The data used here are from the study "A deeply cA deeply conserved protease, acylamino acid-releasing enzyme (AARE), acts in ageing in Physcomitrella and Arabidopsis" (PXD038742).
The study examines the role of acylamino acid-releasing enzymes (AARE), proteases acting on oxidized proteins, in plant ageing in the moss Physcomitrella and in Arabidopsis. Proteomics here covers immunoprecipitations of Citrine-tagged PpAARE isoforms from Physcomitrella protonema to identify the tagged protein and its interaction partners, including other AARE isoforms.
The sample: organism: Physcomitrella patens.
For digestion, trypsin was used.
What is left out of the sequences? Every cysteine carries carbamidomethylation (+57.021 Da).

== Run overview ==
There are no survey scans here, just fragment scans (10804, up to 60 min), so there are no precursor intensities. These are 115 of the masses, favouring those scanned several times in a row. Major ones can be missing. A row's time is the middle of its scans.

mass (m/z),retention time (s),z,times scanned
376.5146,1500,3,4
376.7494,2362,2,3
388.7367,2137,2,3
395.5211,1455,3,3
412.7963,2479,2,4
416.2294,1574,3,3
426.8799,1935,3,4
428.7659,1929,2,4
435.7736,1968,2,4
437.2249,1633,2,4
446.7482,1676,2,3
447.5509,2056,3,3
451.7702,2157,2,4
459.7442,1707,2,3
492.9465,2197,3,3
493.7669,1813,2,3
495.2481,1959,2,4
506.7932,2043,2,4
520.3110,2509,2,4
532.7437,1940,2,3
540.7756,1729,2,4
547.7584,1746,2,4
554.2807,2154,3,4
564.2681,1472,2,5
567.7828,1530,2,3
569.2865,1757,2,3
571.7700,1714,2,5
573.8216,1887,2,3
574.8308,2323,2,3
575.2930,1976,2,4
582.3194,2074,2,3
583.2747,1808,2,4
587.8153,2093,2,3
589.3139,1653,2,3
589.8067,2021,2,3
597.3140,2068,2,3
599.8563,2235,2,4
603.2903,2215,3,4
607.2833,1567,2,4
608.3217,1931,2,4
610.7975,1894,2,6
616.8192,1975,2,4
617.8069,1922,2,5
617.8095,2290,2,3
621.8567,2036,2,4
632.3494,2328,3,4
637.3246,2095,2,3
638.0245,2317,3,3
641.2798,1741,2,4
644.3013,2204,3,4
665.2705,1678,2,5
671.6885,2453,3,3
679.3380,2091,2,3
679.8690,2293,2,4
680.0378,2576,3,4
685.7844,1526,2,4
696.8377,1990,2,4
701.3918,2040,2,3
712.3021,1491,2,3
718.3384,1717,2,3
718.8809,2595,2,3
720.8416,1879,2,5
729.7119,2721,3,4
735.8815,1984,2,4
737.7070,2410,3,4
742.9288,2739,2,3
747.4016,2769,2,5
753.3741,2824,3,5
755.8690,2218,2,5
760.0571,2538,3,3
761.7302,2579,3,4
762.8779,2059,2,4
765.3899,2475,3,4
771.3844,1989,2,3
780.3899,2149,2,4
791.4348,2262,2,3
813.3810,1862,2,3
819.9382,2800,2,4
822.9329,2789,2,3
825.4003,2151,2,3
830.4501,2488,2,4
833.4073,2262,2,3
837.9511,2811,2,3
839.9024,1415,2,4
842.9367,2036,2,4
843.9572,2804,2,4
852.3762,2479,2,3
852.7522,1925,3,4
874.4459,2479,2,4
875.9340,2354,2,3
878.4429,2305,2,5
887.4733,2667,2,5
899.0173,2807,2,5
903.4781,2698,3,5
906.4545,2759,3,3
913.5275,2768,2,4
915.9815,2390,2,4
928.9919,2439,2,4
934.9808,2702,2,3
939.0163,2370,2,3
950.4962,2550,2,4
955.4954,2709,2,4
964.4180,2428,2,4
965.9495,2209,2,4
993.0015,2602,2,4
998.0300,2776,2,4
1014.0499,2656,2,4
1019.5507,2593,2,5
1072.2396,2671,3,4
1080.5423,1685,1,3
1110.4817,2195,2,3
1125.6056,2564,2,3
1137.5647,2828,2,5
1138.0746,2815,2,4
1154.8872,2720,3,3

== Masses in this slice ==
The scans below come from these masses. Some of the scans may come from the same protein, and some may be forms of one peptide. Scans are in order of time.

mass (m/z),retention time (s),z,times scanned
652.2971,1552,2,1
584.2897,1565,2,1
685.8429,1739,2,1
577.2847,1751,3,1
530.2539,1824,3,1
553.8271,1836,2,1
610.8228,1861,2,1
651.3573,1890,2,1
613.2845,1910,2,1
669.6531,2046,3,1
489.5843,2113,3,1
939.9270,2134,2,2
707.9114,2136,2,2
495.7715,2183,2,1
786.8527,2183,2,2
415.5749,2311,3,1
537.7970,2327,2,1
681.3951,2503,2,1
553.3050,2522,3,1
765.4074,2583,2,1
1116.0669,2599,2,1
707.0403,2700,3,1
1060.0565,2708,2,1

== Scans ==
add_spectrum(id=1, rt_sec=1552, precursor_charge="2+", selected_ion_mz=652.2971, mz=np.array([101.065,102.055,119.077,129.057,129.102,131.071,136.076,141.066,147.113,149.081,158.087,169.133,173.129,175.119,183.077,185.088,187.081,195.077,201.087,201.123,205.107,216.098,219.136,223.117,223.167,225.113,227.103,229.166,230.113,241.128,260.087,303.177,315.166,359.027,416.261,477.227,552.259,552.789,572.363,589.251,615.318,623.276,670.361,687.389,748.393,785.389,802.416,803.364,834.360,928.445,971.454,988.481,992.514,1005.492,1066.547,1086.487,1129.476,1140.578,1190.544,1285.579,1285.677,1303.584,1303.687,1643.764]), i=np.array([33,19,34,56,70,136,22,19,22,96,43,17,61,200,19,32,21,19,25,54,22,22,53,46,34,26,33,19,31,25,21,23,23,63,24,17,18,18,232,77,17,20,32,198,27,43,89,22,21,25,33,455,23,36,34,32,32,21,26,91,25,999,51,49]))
Peptide candidates:
  [+42.0106]-ASDGEDDRIQR (confidence 0.99)
Source protein: H/ACA ribonucleoprotein complex subunit 2 (LOC112286644, A0A2K1K4N0, Physcomitrium patens)
Ion assignments: 102.055 = immonium E; 175.119 = y1; 183.077 = b2-H2O; 201.087 = b2; 260.087 = int(SDG); 303.177 = y2; 416.261 = y3; 552.259 = y9++; 572.363 = y4; 670.361 = y5-NH3; 687.389 = y5; 785.389 = y6-NH3; 802.416 = y6; 971.454 = y8-NH3; 988.481 = y8; 1086.487 = y9-NH3; 1129.476 = b10; 1190.544 = y10; 1303.584 = precursor

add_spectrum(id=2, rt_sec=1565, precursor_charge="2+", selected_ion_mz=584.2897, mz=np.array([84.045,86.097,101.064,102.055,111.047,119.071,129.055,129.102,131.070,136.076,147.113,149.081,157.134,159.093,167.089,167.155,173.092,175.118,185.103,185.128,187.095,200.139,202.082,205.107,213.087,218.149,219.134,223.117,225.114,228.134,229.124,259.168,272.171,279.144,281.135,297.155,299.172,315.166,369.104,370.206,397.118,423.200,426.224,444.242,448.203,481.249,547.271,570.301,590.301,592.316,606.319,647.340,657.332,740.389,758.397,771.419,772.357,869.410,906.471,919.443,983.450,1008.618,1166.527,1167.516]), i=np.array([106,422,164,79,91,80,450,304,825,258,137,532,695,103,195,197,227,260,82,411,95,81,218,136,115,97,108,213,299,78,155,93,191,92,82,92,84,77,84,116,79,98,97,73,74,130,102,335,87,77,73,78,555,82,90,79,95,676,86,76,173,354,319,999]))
Peptide candidates:
  AINPDSPSPNR (confidence 0.99)
Source protein: PUM-HD domain-containing protein (LOC112288097, A0A2K1JXY2, Physcomitrium patens)
Ion assignments: 86.097 = immonium L/I; 157.134 = a2; 175.118 = y1; 185.128 = b2; 299.172 = b3; 570.301 = y5; 657.332 = y6; 772.357 = y7; 869.410 = y8; 983.450 = y9

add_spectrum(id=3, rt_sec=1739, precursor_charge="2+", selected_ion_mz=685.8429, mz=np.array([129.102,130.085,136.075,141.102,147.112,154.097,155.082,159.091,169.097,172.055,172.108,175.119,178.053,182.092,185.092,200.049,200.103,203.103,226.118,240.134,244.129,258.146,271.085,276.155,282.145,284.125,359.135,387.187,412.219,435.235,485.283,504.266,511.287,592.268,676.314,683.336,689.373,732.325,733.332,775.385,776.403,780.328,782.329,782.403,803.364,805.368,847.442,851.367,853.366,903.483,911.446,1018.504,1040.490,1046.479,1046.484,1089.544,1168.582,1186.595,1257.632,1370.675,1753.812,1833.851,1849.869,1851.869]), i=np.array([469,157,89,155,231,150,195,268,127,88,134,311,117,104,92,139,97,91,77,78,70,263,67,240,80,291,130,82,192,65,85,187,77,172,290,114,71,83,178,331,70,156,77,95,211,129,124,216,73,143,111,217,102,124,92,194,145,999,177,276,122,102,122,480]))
Peptide candidates:
  [+42.0106]-AAPADKVGDVEEK (confidence 0.99)
Source protein: STI1/HOP DP domain-containing protein (LOC112285686, A9RGG9, Physcomitrium patens)
Ion assignments: 129.102 = y1-H2O; 130.085 = y1-NH3; 147.112 = y1; 185.092 = b2; 240.134 = int(APA); 258.146 = y2-H2O; 276.155 = y2; 282.145 = b3; 284.125 = int(PAD); 387.187 = y3-H2O; 412.219 = int(PADK); 504.266 = y4; 511.287 = int(PADKV); 676.314 = y6; 775.385 = y7; 903.483 = y8; 1018.504 = y9; 1089.544 = y10; 1168.582 = y11-H2O; 1186.595 = y11; 1257.632 = y12; 1370.675 = precursor

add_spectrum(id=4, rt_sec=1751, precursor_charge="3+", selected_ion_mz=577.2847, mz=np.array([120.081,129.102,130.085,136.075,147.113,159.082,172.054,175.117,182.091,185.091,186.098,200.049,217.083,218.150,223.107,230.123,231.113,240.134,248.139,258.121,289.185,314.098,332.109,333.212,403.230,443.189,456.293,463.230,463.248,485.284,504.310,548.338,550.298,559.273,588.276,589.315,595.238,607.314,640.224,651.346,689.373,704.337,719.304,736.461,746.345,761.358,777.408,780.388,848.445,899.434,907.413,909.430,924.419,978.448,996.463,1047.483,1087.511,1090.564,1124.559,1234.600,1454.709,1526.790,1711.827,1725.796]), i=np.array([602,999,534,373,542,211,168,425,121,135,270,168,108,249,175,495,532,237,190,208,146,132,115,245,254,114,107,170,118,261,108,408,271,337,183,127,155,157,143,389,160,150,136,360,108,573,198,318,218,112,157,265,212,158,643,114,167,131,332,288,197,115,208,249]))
Peptide candidates:
  QFTTQKSEETFNAAK (confidence 0.99)
Source protein: glutamate-1-semialdehyde 2,1-aminomutase (LOC112293572, A0A2K1J8C1, Physcomitrium patens)
Ion assignments: 120.081 = immonium F; 129.102 = y1-H2O; 130.085 = y1-NH3; 147.113 = y1; 218.150 = y2; 248.139 = a2; 258.121 = b2-H2O; 289.185 = y3; 403.230 = y4; 550.298 = y5; 588.276 = b5-H2O; 651.346 = y6; 780.388 = y7; 909.430 = y8; 978.448 = y9-H2O; 996.463 = y9; 1124.559 = y10; 1234.600 = y11-H2O; 1454.709 = y13

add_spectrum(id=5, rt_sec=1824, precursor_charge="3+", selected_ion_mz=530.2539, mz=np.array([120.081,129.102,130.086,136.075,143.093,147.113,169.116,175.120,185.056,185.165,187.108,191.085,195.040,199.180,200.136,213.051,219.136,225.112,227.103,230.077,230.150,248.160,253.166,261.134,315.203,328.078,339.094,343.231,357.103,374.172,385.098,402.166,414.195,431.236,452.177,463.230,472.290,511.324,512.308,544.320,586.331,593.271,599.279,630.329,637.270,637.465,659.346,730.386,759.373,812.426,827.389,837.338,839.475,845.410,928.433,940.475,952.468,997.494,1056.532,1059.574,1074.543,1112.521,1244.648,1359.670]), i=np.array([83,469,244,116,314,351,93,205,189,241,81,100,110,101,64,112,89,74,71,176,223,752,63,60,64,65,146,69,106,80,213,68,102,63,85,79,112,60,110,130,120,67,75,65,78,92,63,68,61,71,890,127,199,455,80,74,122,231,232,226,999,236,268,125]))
Peptide candidates:
  DNDGLPSREELDTK (confidence 0.90)
Source protein: Uncharacterized protein (LOC112281123, A0A2K1KNU6, Physcomitrium patens)
Ion assignments: 129.102 = y1-H2O; 130.086 = y1-NH3; 147.113 = y1; 213.051 = b2-NH3; 230.077 = b2; 230.150 = y2-H2O; 248.160 = y2; 328.078 = b3-NH3; 385.098 = b4-NH3; 599.279 = int(PSREE); 1056.532 = y9-H2O; 1074.543 = y9; 1244.648 = y11; 1359.670 = y12

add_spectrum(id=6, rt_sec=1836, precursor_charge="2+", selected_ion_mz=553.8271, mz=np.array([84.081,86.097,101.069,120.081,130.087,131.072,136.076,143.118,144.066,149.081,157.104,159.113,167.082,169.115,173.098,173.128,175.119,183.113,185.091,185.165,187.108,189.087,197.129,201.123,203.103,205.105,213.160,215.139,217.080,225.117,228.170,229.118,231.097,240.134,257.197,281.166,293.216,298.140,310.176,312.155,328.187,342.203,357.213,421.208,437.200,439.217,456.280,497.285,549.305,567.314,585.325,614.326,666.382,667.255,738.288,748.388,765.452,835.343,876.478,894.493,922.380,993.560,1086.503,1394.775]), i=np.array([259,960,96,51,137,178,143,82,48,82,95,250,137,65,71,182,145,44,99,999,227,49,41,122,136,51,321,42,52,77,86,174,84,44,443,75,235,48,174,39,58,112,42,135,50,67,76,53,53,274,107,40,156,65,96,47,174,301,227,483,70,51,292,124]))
Peptide candidates:
  LVEVVKEYK (confidence 0.99)
Source protein: Uncharacterized protein (LOC112281123, A0A2K1KNU6, Physcomitrium patens)
Ion assignments: 84.081 = immonium K-NH3; 86.097 = immonium L/I; 130.087 = y1-NH3; 136.076 = immonium Y; 185.165 = a2; 201.123 = int(VE-CO); 213.160 = b2; 228.170 = int(VK); 229.118 = int(VE); 310.176 = y2; 328.187 = int(VEV); 342.203 = b3; 357.213 = int(VKE); 421.208 = y3-H2O; 439.217 = y3; 456.280 = int(EVVK); 497.285 = y8++; 549.305 = y4-H2O; 567.314 = y4; 666.382 = y5; 765.452 = y6; 876.478 = y7-H2O; 894.493 = y7; 993.560 = y8

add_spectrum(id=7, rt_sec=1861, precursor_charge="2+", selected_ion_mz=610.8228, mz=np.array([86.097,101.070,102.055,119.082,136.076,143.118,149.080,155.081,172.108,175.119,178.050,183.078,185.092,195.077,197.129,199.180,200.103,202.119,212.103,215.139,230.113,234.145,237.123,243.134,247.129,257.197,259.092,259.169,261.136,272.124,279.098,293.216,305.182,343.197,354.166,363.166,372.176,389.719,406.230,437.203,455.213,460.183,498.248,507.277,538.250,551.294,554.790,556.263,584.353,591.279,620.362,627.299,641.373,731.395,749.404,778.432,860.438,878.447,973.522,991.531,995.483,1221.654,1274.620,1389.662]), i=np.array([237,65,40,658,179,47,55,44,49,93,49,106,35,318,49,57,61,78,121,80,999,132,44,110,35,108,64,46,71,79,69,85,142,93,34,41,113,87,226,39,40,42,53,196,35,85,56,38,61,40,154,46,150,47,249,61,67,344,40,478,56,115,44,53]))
Peptide candidates:
  TQIEELTTASK (confidence 0.99)
Source protein: Uncharacterized protein (LOC112281123, A0A2K1KNU6, Physcomitrium patens)
Ion assignments: 86.097 = immonium L/I; 101.070 = immonium Q; 102.055 = immonium E; 197.129 = int(LT-H2O); 202.119 = a2; 212.103 = b2-H2O; 215.139 = int(LT); 230.113 = b2; 234.145 = y2; 243.134 = int(IE); 259.092 = int(EE); 305.182 = y3; 343.197 = b3; 354.166 = int(IEE-H2O); 372.176 = int(IEE); 406.230 = y4; 455.213 = b4-NH3; 507.277 = y5; 551.294 = y10-H2O++; 620.362 = y6; 731.395 = y7-H2O; 749.404 = y7; 860.438 = y8-H2O; 878.447 = y8; 973.522 = y9-H2O; 991.531 = y9

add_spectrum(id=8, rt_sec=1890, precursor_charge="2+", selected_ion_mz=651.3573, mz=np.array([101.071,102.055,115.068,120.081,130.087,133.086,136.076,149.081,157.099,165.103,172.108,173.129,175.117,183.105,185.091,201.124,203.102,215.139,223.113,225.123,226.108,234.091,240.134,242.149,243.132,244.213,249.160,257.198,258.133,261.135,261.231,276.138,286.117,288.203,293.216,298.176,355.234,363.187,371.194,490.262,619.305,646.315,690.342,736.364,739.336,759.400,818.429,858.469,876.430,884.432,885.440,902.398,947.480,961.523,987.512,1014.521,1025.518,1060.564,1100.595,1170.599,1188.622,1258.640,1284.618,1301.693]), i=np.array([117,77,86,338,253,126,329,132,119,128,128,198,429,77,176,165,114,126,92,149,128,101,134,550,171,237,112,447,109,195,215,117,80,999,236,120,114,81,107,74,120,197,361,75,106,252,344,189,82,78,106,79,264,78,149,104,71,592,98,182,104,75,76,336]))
Peptide candidates:
  IQLEKAESDLR (confidence 0.99)
Source protein: Uncharacterized protein (LOC112281123, A0A2K1KNU6, Physcomitrium patens)
Ion assignments: 101.071 = immonium Q; 102.055 = immonium E; 175.117 = y1; 225.123 = b2-NH3; 242.149 = b2; 288.203 = y2; 298.176 = b5-NH3++; 355.234 = b3; 371.194 = int(QLE); 490.262 = y4; 619.305 = y5; 690.342 = y6; 818.429 = y7; 947.480 = y8; 1060.564 = y9; 1188.622 = y10

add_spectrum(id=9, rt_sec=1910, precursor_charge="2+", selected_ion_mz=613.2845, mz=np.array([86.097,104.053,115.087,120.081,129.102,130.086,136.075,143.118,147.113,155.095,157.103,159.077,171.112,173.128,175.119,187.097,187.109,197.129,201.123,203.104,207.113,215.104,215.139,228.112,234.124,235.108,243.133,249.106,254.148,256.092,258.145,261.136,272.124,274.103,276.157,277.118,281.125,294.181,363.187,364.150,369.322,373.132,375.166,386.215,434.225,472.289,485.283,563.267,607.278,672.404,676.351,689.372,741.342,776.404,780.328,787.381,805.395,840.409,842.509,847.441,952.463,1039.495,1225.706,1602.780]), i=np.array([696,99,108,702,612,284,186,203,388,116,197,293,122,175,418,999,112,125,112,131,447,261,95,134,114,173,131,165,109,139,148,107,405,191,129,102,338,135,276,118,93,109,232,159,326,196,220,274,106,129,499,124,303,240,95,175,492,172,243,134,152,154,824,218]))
Peptide candidates:
  ADSFELEASEK (confidence 0.99)
Source protein: Uncharacterized protein (LOC112281123, A0A2K1KNU6, Physcomitrium patens)
Ion assignments: 86.097 = immonium L/I; 120.081 = immonium F; 129.102 = y1-H2O; 130.086 = y1-NH3; 147.113 = y1; 159.077 = a2; 256.092 = b3-H2O; 258.145 = y2-H2O; 274.103 = b3; 276.157 = y2; 363.187 = y3; 364.150 = int(SFE); 434.225 = y4; 563.267 = y5; 676.351 = y6; 787.381 = y7-H2O; 805.395 = y7; 952.463 = y8; 1039.495 = y9

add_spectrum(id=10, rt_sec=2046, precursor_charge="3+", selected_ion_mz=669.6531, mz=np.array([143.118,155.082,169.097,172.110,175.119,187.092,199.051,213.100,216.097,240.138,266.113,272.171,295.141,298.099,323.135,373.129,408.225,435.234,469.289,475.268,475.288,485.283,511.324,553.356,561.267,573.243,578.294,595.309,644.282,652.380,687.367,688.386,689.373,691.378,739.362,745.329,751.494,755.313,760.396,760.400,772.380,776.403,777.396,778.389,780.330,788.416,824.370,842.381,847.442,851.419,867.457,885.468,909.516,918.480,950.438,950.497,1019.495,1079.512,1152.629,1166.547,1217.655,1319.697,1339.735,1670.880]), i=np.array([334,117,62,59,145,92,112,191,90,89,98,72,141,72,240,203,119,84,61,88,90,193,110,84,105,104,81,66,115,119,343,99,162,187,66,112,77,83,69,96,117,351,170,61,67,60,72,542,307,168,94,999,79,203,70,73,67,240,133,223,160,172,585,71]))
Peptide candidates:
  KTYANICVSQPTASICHG (confidence 0.99)
Source protein: Photosystem II 5 kDa protein, chloroplastic (LOC112282855, A9TLK5, Physcomitrium patens)
Ion assignments: 213.100 = y2; 373.129 = y3; 561.267 = b5-NH3; 573.243 = y5; 578.294 = b5; 644.282 = y6; 691.378 = b6; 745.329 = y7; 824.370 = y8-H2O; 842.381 = y8; 1019.495 = b9-H2O

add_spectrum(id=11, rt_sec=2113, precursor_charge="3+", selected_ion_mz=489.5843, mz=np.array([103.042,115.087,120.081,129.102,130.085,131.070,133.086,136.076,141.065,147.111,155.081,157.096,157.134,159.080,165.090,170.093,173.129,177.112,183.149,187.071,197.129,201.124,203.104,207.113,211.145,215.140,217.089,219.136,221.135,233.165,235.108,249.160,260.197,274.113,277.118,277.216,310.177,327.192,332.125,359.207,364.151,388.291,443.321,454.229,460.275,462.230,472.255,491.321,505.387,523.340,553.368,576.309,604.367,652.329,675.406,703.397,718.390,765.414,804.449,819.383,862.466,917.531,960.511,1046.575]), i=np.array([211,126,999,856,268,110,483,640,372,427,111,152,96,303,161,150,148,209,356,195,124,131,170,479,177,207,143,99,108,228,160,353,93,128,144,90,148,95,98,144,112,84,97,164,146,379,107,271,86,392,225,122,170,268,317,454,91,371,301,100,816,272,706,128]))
Against scan 9, this peptide measures about 241.18 Da heavier. Shared peaks include that scan's y1. Shifted by that mass: that scan's y3 to 604.367 (y5 here), y4 to 675.406 (y6 here), y5 to 804.449 (y7 here), y6 to 917.531 (y8 here), y7 to 1046.575 (y9 here).
Peptide candidates:
  ADSFELEASEKLK (confidence 0.99)
Source protein: Uncharacterized protein (LOC112281123, A0A2K1KNU6, Physcomitrium patens)
Ion assignments: 120.081 = immonium F; 129.102 = y1-H2O; 130.085 = y1-NH3; 147.111 = y1; 187.071 = b2; 260.197 = y2; 364.151 = int(SFE); 388.291 = y3; 604.367 = y5; 675.406 = y6; 804.449 = y7; 917.531 = y8; 1046.575 = y9

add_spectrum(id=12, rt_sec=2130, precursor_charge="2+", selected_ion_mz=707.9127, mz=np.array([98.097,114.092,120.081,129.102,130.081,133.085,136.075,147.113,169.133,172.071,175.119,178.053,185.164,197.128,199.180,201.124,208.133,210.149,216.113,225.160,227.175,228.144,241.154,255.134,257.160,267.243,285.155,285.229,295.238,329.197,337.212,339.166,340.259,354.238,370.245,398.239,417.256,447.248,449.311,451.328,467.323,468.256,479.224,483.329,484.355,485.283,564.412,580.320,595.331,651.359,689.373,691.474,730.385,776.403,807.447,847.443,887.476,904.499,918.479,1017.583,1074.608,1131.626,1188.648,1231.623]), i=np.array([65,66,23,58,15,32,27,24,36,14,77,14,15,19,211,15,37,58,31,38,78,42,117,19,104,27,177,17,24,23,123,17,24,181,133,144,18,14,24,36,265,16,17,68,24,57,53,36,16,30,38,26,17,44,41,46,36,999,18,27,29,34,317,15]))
Peptide candidates:
  IIGGGLPVGAYGGKR (confidence 0.99)
Source protein: glutamate-1-semialdehyde 2,1-aminomutase (LOC112293572, A0A2K1J8C1, Physcomitrium patens)
Ion assignments: 136.075 = immonium Y; 169.133 = int(PV-CO); 172.071 = int(GGG); 175.119 = y1; 197.128 = int(PV); 199.180 = a2; 227.175 = b2; 285.155 = int(IGGG); 370.245 = a5; 398.239 = b5; 417.256 = y4; 580.320 = y5; 651.359 = y6; 807.447 = y8; 887.476 = y9-NH3; 904.499 = y9; 1017.583 = y10; 1074.608 = y11; 1131.626 = y12; 1188.648 = y13

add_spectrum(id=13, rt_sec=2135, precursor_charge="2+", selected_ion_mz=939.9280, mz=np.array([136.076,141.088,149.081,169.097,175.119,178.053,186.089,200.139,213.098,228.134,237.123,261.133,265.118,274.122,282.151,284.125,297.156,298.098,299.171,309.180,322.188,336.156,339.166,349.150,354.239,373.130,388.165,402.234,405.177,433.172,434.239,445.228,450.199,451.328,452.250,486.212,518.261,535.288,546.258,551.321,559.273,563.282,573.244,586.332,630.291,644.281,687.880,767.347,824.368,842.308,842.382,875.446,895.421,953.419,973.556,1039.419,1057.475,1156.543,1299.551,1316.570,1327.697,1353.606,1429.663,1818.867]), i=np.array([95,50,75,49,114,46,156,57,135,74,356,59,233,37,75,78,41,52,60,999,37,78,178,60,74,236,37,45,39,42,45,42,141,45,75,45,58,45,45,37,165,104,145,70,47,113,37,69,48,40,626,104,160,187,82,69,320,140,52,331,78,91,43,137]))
Relative to scan 10, this peptide measures about 128.10 Da lighter. Shared peaks include scan 10's y2, y3, y5, y6 and y8. Moved by the same mass: that scan's b5 to 450.199 (b4 here), b6 to 563.282 (b5 here).
Peptide candidates:
  TYANICVSQPTASICHG (confidence 0.99)
Source protein: Photosystem II 5 kDa protein, chloroplastic (LOC112282855, A9TLK5, Physcomitrium patens)
Ion assignments: 136.076 = immonium Y; 186.089 = int(AN); 200.139 = int(NI-CO); 213.098 = y2; 228.134 = int(NI); 237.123 = a2; 265.118 = b2; 274.122 = int(IC); 298.098 = int(CH); 299.171 = int(ANI); 336.156 = b3; 349.150 = int(YAN); 373.130 = y3; 388.165 = int(NIC); 433.172 = b4-NH3; 450.199 = b4; 486.212 = y4; 535.288 = a5; 546.258 = b5-NH3; 563.282 = b5; 573.244 = y5; 630.291 = int(PTASIC); 644.281 = y6; 824.368 = y8-H2O; 842.382 = y8; 953.419 = y9-NH3; 1057.475 = y10; 1156.543 = y11; 1299.551 = y12-NH3; 1316.570 = y12; 1429.663 = y13

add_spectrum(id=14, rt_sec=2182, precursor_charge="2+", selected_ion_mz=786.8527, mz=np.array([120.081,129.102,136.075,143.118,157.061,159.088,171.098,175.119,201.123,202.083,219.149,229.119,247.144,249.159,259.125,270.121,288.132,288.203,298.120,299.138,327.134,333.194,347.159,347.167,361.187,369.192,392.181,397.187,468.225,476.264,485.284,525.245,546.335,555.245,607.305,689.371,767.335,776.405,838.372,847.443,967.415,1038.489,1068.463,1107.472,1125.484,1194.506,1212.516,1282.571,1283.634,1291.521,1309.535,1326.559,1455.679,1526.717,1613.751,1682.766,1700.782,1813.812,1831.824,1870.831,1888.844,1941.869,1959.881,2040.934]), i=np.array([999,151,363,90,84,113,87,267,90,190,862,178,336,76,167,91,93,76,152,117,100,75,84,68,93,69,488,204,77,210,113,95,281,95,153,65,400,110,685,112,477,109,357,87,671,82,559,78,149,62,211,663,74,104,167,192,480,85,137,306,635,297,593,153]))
Peptide candidates:
  FVNSGTEACMGMLR (confidence 0.99)
Source protein: glutamate-1-semialdehyde 2,1-aminomutase (LOC112293572, A0A2K1J8C1, Physcomitrium patens)
Ion assignments: 120.081 = immonium F; 175.119 = y1; 202.083 = int(NS); 219.149 = a2; 247.144 = b2; 288.203 = y2; 333.194 = a3; 361.187 = b3; 476.264 = y4; 607.305 = y5; 767.335 = y6; 838.372 = y7; 967.415 = y8; 1068.463 = y9; 1107.472 = y10-H2O; 1125.484 = y10; 1194.506 = y11-H2O; 1212.516 = y11; 1309.535 = y12-NH3; 1326.559 = y12

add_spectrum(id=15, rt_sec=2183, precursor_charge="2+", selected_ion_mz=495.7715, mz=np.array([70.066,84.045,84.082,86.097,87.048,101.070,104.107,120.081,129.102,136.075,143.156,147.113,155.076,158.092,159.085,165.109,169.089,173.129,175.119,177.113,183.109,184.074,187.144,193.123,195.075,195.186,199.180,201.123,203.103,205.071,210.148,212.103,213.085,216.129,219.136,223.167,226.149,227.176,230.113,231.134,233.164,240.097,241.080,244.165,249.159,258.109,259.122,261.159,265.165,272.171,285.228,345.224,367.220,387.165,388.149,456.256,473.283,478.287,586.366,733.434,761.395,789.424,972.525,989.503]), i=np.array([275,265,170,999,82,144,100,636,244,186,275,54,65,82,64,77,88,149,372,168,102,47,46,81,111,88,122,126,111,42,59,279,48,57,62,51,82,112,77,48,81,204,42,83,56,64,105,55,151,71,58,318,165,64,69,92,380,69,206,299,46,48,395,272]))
Peptide candidates:
  QEFLQGLR (confidence 0.99)
Source protein: a variant or close relative of glutamate-1-semialdehyde 2,1-aminomutase (LOC112293572, A0A2K1J8C1, Physcomitrium patens)
Ion assignments: 84.045 = immonium E-H2O; 86.097 = immonium L/I; 101.070 = a1; 120.081 = immonium F; 158.092 = y1-NH3; 175.119 = y1; 230.113 = a2; 233.164 = int(FL-CO); 240.097 = b2-H2O; 241.080 = b2-NH3; 258.109 = b2; 261.159 = int(FL); 345.224 = y3; 367.220 = y6++; 387.165 = b3-H2O; 388.149 = b3-NH3; 456.256 = y4-NH3; 473.283 = y4; 586.366 = y5; 733.434 = y6

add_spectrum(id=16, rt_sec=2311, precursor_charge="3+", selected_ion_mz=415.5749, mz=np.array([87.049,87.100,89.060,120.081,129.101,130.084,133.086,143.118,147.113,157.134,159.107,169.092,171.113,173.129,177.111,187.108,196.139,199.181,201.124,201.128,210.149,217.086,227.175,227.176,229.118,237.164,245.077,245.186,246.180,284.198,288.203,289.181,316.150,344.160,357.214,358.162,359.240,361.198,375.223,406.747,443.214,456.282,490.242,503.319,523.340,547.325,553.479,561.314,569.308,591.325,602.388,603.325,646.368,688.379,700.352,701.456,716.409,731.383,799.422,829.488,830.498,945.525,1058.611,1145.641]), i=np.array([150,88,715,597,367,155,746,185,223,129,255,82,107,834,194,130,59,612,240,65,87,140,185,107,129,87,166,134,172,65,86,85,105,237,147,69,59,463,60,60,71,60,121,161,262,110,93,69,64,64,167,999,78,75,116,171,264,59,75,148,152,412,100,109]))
Peptide candidates:
  VSLDEVVKEVK (confidence 0.99)
Source protein: H/ACA ribonucleoprotein complex subunit 2 (LOC112286644, A0A2K1K4N0, Physcomitrium patens)
Ion assignments: 129.101 = y1-H2O; 130.084 = y1-NH3; 147.113 = y1; 187.108 = b2; 246.180 = y2; 357.214 = y3-H2O; 375.223 = y3; 406.747 = y7-H2O++; 503.319 = y4; 602.388 = y5; 701.456 = y6; 830.498 = y7; 945.525 = y8; 1058.611 = y9; 1145.641 = y10

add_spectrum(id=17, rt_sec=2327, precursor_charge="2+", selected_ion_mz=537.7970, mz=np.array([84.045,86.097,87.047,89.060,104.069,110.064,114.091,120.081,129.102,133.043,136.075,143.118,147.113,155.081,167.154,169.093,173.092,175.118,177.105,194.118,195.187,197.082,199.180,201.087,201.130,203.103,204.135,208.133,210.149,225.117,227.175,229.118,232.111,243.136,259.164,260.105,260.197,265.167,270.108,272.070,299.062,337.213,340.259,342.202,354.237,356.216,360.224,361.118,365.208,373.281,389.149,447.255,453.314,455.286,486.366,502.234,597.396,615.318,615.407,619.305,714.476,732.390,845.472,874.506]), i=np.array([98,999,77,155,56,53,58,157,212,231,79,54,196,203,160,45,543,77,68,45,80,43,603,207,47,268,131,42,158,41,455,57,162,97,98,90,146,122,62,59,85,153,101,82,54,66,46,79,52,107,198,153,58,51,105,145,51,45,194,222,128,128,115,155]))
Peptide candidates:
  AECVELLLK (confidence 0.99)
Source protein: STI1/HOP DP domain-containing protein (LOC112285686, A9RGG9, Physcomitrium patens)
Ion assignments: 84.045 = immonium E-H2O; 86.097 = immonium L/I; 129.102 = y1-H2O; 133.043 = immonium C(cam); 147.113 = y1; 173.092 = a2; 201.087 = b2; 260.197 = y2; 340.259 = int(LLL); 342.202 = int(VEL); 356.216 = int(ELL); 361.118 = b3; 373.281 = y3; 389.149 = int(ECV); 455.286 = int(VELL); 486.366 = y4; 502.234 = int(CVEL); 597.396 = y5-H2O; 615.407 = y5; 714.476 = y6; 874.506 = y7

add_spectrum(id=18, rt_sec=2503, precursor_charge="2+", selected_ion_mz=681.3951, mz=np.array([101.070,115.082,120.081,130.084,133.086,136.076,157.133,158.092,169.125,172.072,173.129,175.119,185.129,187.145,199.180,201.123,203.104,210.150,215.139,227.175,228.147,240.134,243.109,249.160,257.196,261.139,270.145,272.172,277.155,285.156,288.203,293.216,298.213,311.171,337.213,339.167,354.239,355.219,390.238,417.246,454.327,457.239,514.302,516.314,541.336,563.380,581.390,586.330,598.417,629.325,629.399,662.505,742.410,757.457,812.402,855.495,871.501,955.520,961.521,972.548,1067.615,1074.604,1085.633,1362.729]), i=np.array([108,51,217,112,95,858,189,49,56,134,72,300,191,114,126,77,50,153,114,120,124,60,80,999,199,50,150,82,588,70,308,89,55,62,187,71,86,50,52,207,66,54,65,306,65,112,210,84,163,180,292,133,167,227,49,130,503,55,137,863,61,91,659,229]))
Peptide candidates:
  YLLTNQIVELR (confidence 0.99)
Source protein: Uncharacterized protein (LOC112281123, A0A2K1KNU6, Physcomitrium patens)
Ion assignments: 101.070 = immonium Q; 136.076 = immonium Y; 158.092 = y1-NH3; 175.119 = y1; 187.145 = int(LT-CO); 199.180 = int(LL-CO); 215.139 = int(LT); 227.175 = int(LL); 243.109 = int(NQ); 249.160 = a2; 277.155 = b2; 288.203 = y2; 390.238 = b3; 417.246 = y3; 457.239 = int(LTNQ); 516.314 = y4; 629.399 = y5; 757.457 = y6; 871.501 = y7; 955.520 = y8-NH3; 972.548 = y8; 1067.615 = y9-H2O; 1085.633 = y9

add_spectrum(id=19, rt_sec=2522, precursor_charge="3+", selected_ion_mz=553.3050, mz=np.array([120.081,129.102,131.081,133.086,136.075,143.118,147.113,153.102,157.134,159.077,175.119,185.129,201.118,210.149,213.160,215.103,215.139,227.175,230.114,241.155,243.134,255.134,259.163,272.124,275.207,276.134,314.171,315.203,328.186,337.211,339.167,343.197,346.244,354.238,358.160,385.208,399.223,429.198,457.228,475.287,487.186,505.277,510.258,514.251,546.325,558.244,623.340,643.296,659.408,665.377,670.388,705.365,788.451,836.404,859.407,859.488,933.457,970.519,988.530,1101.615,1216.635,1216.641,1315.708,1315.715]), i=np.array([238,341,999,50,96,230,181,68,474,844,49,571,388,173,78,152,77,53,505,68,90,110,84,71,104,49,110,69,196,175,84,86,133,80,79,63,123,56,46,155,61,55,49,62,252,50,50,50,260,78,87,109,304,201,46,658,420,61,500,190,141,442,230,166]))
Peptide candidates:
  SAAIVDLEAELAEAKK (confidence 0.99)
Source protein: Uncharacterized protein (LOC112281123, A0A2K1KNU6, Physcomitrium patens)
Ion assignments: 129.102 = y1-H2O; 131.081 = a2; 147.113 = y1; 157.134 = int(AI-CO); 159.077 = b2; 185.129 = int(AI); 213.160 = int(IV); 215.103 = int(VD); 215.139 = int(LE-CO); 230.114 = b3; 243.134 = int(LE); 272.124 = int(AEA); 275.207 = y2; 314.171 = int(LEA); 315.203 = a4; 328.186 = int(IVD); 343.197 = b4; 346.244 = y3; 358.160 = int(DLE); 385.208 = int(AELA); 399.223 = int(AIVD); 429.198 = int(DLEA); 457.228 = int(VDLE); 475.287 = y4; 546.325 = y5; 659.408 = y6; 788.451 = y7; 859.488 = y8; 970.519 = y9-H2O; 988.530 = y9; 1101.615 = y10; 1216.641 = y11; 1315.708 = y12

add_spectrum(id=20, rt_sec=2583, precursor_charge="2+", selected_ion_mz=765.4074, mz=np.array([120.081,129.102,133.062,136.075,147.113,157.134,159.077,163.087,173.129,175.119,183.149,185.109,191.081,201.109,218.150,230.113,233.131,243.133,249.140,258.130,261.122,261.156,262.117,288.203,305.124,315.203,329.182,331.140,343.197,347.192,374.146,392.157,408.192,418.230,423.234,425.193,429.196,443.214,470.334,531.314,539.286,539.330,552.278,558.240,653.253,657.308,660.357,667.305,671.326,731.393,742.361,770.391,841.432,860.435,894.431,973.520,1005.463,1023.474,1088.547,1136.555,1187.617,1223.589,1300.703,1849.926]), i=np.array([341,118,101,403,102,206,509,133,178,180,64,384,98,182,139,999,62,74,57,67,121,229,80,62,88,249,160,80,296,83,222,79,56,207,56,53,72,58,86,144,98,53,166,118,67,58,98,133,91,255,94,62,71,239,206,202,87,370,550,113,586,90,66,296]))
Relative to scan 19, the neutral mass is about 128.09 Da lighter. Recurring here: that scan's b2, b3, b4 and y1. Shifted by that mass: that scan's y3 to 218.150 (y2 here), y4 to 347.192 (y3 here), y5 to 418.230 (y4 here), y6 to 531.314 (y5 here), y7 to 660.357 (y6 here).
Peptide candidates:
  SAAIVDLEAELAEAK (confidence 0.99)
Source protein: Uncharacterized protein (LOC112281123, A0A2K1KNU6, Physcomitrium patens)
Ion assignments: 129.102 = y1-H2O; 147.113 = y1; 159.077 = b2; 218.150 = y2; 230.113 = b3; 243.133 = int(LE); 315.203 = a4; 329.182 = y3-H2O; 343.197 = b4; 347.192 = y3; 418.230 = y4; 429.196 = int(DLEA); 443.214 = int(LEAE); 531.314 = y5; 539.286 = b6-H2O; 660.357 = y6; 731.393 = y7; 860.435 = y8; 973.520 = y9; 1088.547 = y10; 1187.617 = y11; 1300.703 = y12

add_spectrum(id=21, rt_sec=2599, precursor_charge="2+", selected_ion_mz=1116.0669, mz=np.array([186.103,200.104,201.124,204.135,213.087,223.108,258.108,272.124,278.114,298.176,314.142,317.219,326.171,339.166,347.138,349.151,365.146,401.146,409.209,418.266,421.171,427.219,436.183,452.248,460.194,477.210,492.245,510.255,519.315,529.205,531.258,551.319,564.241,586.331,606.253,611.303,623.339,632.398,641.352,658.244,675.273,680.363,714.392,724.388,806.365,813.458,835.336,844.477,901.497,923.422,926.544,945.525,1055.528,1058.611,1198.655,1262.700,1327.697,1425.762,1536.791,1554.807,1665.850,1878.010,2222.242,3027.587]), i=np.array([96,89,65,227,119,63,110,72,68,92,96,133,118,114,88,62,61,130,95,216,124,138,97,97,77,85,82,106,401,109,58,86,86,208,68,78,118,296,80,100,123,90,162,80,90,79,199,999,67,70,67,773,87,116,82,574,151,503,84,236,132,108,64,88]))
Peptide candidates:
  ISYGGAQEYFGITPDITTLGK (confidence 0.99)
Source protein: glutamate-1-semialdehyde 2,1-aminomutase (LOC112293572, A0A2K1J8C1, Physcomitrium patens)
Ion assignments: 200.104 = int(AQ); 201.124 = b2; 204.135 = y2; 213.087 = int(PD); 258.108 = int(QE); 278.114 = int(YGG); 317.219 = y3; 326.171 = int(PDI); 349.151 = int(YGGA); 365.146 = int(SYGG); 418.266 = y4; 421.171 = int(QEY); 427.219 = int(ITPD); 519.315 = y5; 531.258 = b6-H2O; 623.339 = y12-NH3++; 632.398 = y6; 641.352 = int(PDITTL); 806.365 = b8; 844.477 = y8; 945.525 = y9; 1058.611 = y10; 1262.700 = y12; 1425.762 = y13; 1536.791 = y14-H2O; 1554.807 = y14; 1665.850 = y15-NH3

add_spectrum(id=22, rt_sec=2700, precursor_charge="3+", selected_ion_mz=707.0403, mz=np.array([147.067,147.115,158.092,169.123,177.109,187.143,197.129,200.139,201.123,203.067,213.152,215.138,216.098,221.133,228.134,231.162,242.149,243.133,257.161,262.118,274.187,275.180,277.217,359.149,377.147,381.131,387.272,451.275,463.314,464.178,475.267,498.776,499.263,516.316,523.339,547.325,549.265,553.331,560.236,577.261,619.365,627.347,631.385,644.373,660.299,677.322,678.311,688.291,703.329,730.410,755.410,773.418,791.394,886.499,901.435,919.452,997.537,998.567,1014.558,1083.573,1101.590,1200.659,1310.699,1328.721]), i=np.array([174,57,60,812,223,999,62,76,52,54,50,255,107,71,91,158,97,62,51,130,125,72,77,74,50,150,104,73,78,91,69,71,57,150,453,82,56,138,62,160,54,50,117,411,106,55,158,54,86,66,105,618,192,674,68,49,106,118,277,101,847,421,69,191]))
Peptide candidates:
  TISDFNLQVSQLEQELVR (confidence 0.99)
Source protein: Uncharacterized protein (LOC112281123, A0A2K1KNU6, Physcomitrium patens)
Ion assignments: 158.092 = y1-NH3; 187.143 = a2; 197.129 = b2-H2O; 200.139 = int(NL-CO); 201.123 = int(IS); 203.067 = int(SD); 215.138 = b2; 216.098 = int(SQ); 228.134 = int(NL); 242.149 = int(LQ); 243.133 = int(LE); 257.161 = y2-NH3; 262.118 = int(FN); 274.187 = y2; 377.147 = int(DFN); 387.272 = y3; 464.178 = int(SDFN); 498.776 = y8-H2O++; 516.316 = y4; 627.347 = y5-NH3; 644.373 = y5; 660.299 = b6-H2O; 678.311 = b6; 755.410 = y6-H2O; 773.418 = y6; 791.394 = b7; 886.499 = y7; 901.435 = b8-H2O; 919.452 = b8; 997.537 = y8-NH3; 1014.558 = y8; 1083.573 = y9-H2O; 1101.590 = y9; 1200.659 = y10; 1310.699 = y11-H2O; 1328.721 = y11

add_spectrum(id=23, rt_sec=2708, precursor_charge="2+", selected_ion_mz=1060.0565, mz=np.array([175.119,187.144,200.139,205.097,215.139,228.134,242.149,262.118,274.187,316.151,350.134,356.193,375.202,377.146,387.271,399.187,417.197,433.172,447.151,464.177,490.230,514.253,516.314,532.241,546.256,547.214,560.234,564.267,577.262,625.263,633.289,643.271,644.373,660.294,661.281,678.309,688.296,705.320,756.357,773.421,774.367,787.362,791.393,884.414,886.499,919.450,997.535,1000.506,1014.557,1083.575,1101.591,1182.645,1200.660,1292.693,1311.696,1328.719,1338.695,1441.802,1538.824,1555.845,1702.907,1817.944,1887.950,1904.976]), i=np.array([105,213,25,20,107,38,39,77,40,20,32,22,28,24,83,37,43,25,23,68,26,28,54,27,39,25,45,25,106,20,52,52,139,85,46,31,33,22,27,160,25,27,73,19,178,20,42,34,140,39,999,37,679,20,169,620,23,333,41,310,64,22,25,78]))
Same neutral mass as scan 22, at another charge and at about the same time. Recurring here: scan 22's y4, y5, y6, y7, y8, y9, y10 and y11.
Peptide candidates:
  TISDFNLQVSQLEQELVR (confidence 0.99)
Source protein: Uncharacterized protein (LOC112281123, A0A2K1KNU6, Physcomitrium patens)
Ion assignments: 175.119 = y1; 187.144 = a2; 200.139 = int(NL-CO); 215.139 = b2; 228.134 = int(NL); 242.149 = int(LQ); 262.118 = int(FN); 274.187 = y2; 316.151 = int(ISD); 350.134 = int(SDF); 356.193 = int(NLQ); 375.202 = int(FNL); 377.146 = int(DFN); 387.271 = y3; 399.187 = b4-H2O; 417.197 = b4; 464.177 = int(SDFN); 490.230 = int(DFNL); 516.314 = y4; 546.256 = b5-H2O; 564.267 = b5; 644.373 = y5; 660.294 = b6-H2O; 661.281 = b6-NH3; 678.309 = b6; 773.421 = y6; 774.367 = b7-NH3; 791.393 = b7; 886.499 = y7; 919.450 = b8; 997.535 = y8-NH3; 1000.506 = b9-H2O; 1014.557 = y8; 1083.575 = y9-H2O; 1101.591 = y9; 1182.645 = y10-H2O; 1200.660 = y10; 1311.696 = y11-NH3; 1328.719 = y11; 1441.802 = y12; 1538.824 = y13-NH3; 1555.845 = y13; 1702.907 = y14; 1817.944 = y15; 1887.950 = y16-NH3; 1904.976 = y16

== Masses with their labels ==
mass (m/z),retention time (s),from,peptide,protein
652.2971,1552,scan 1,[+42.0106]-ASDGEDDRIQR,H/ACA ribonucleoprotein complex subunit 2 (A0A2K1K4N0)
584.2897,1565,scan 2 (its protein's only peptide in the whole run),AINPDSPSPNR,PUM-HD domain-containing protein (A0A2K1JXY2) (rests on one peptide)
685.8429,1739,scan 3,[+42.0106]-AAPADKVGDVEEK,STI1/HOP DP domain-containing protein (A9RGG9)
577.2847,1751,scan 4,QFTTQKSEETFNAAK,"glutamate-1-semialdehyde 2,1-aminomutase (A0A2K1J8C1)"
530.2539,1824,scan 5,DNDGLPSREELDTK,Uncharacterized protein (A0A2K1KNU6)
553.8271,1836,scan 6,LVEVVKEYK,Uncharacterized protein (A0A2K1KNU6)
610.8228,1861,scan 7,TQIEELTTASK,Uncharacterized protein (A0A2K1KNU6)
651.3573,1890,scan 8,IQLEKAESDLR,Uncharacterized protein (A0A2K1KNU6)
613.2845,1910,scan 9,ADSFELEASEK,Uncharacterized protein (A0A2K1KNU6)
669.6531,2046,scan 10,KTYANICVSQPTASICHG,"Photosystem II 5 kDa protein, chloroplastic (A9TLK5)"
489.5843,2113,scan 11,ADSFELEASEKLK,Uncharacterized protein (A0A2K1KNU6)
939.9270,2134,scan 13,TYANICVSQPTASICHG,"Photosystem II 5 kDa protein, chloroplastic (A9TLK5)"
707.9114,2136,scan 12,IIGGGLPVGAYGGKR,"glutamate-1-semialdehyde 2,1-aminomutase (A0A2K1J8C1)"
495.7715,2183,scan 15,QEFLQGLR,"a variant or close relative of glutamate-1-semialdehyde 2,1-aminomutase (A0A2K1J8C1)"
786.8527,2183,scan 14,FVNSGTEACMGMLR,"glutamate-1-semialdehyde 2,1-aminomutase (A0A2K1J8C1)"
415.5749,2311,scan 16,VSLDEVVKEVK,H/ACA ribonucleoprotein complex subunit 2 (A0A2K1K4N0)
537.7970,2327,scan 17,AECVELLLK,STI1/HOP DP domain-containing protein (A9RGG9)
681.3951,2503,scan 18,YLLTNQIVELR,Uncharacterized protein (A0A2K1KNU6)
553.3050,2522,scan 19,SAAIVDLEAELAEAKK,Uncharacterized protein (A0A2K1KNU6)
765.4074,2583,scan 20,SAAIVDLEAELAEAK,Uncharacterized protein (A0A2K1KNU6)
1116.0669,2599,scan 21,ISYGGAQEYFGITPDITTLGK,"glutamate-1-semialdehyde 2,1-aminomutase (A0A2K1J8C1)"
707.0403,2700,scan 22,TISDFNLQVSQLEQELVR,Uncharacterized protein (A0A2K1KNU6)
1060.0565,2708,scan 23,TISDFNLQVSQLEQELVR,Uncharacterized protein (A0A2K1KNU6)

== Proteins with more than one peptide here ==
- Scans 1 and 16: 2 peptides of H/ACA ribonucleoprotein complex subunit 2 (LOC112286644, A0A2K1K4N0, Physcomitrium patens). These scans cover residues 2-12 and 139-149 of its 157 residues.
- Scans 3 and 17: 2 peptides of STI1/HOP DP domain-containing protein (LOC112285686, A9RGG9, Physcomitrium patens). These scans cover residues 2-14 and 298-306 of its 343 residues.
- Scans 4, 12, 14, 15 and 21: 5 peptides of glutamate-1-semialdehyde 2,1-aminomutase (LOC112293572, A0A2K1J8C1, Physcomitrium patens) or of its close relatives.
- Scans 5, 6, 7, 8, 9, 11, 18, 19, 20, 22 and 23: 10 peptides of Uncharacterized protein (LOC112281123, A0A2K1KNU6, Physcomitrium patens). These scans cover residues 28-63, 91-124 and 143-175 of its 451 residues.
- Scans 10 and 13: 2 peptides of Photosystem II 5 kDa protein, chloroplastic (LOC112282855, A9TLK5, Physcomitrium patens). These scans cover residues 98-115 of its 115 residues.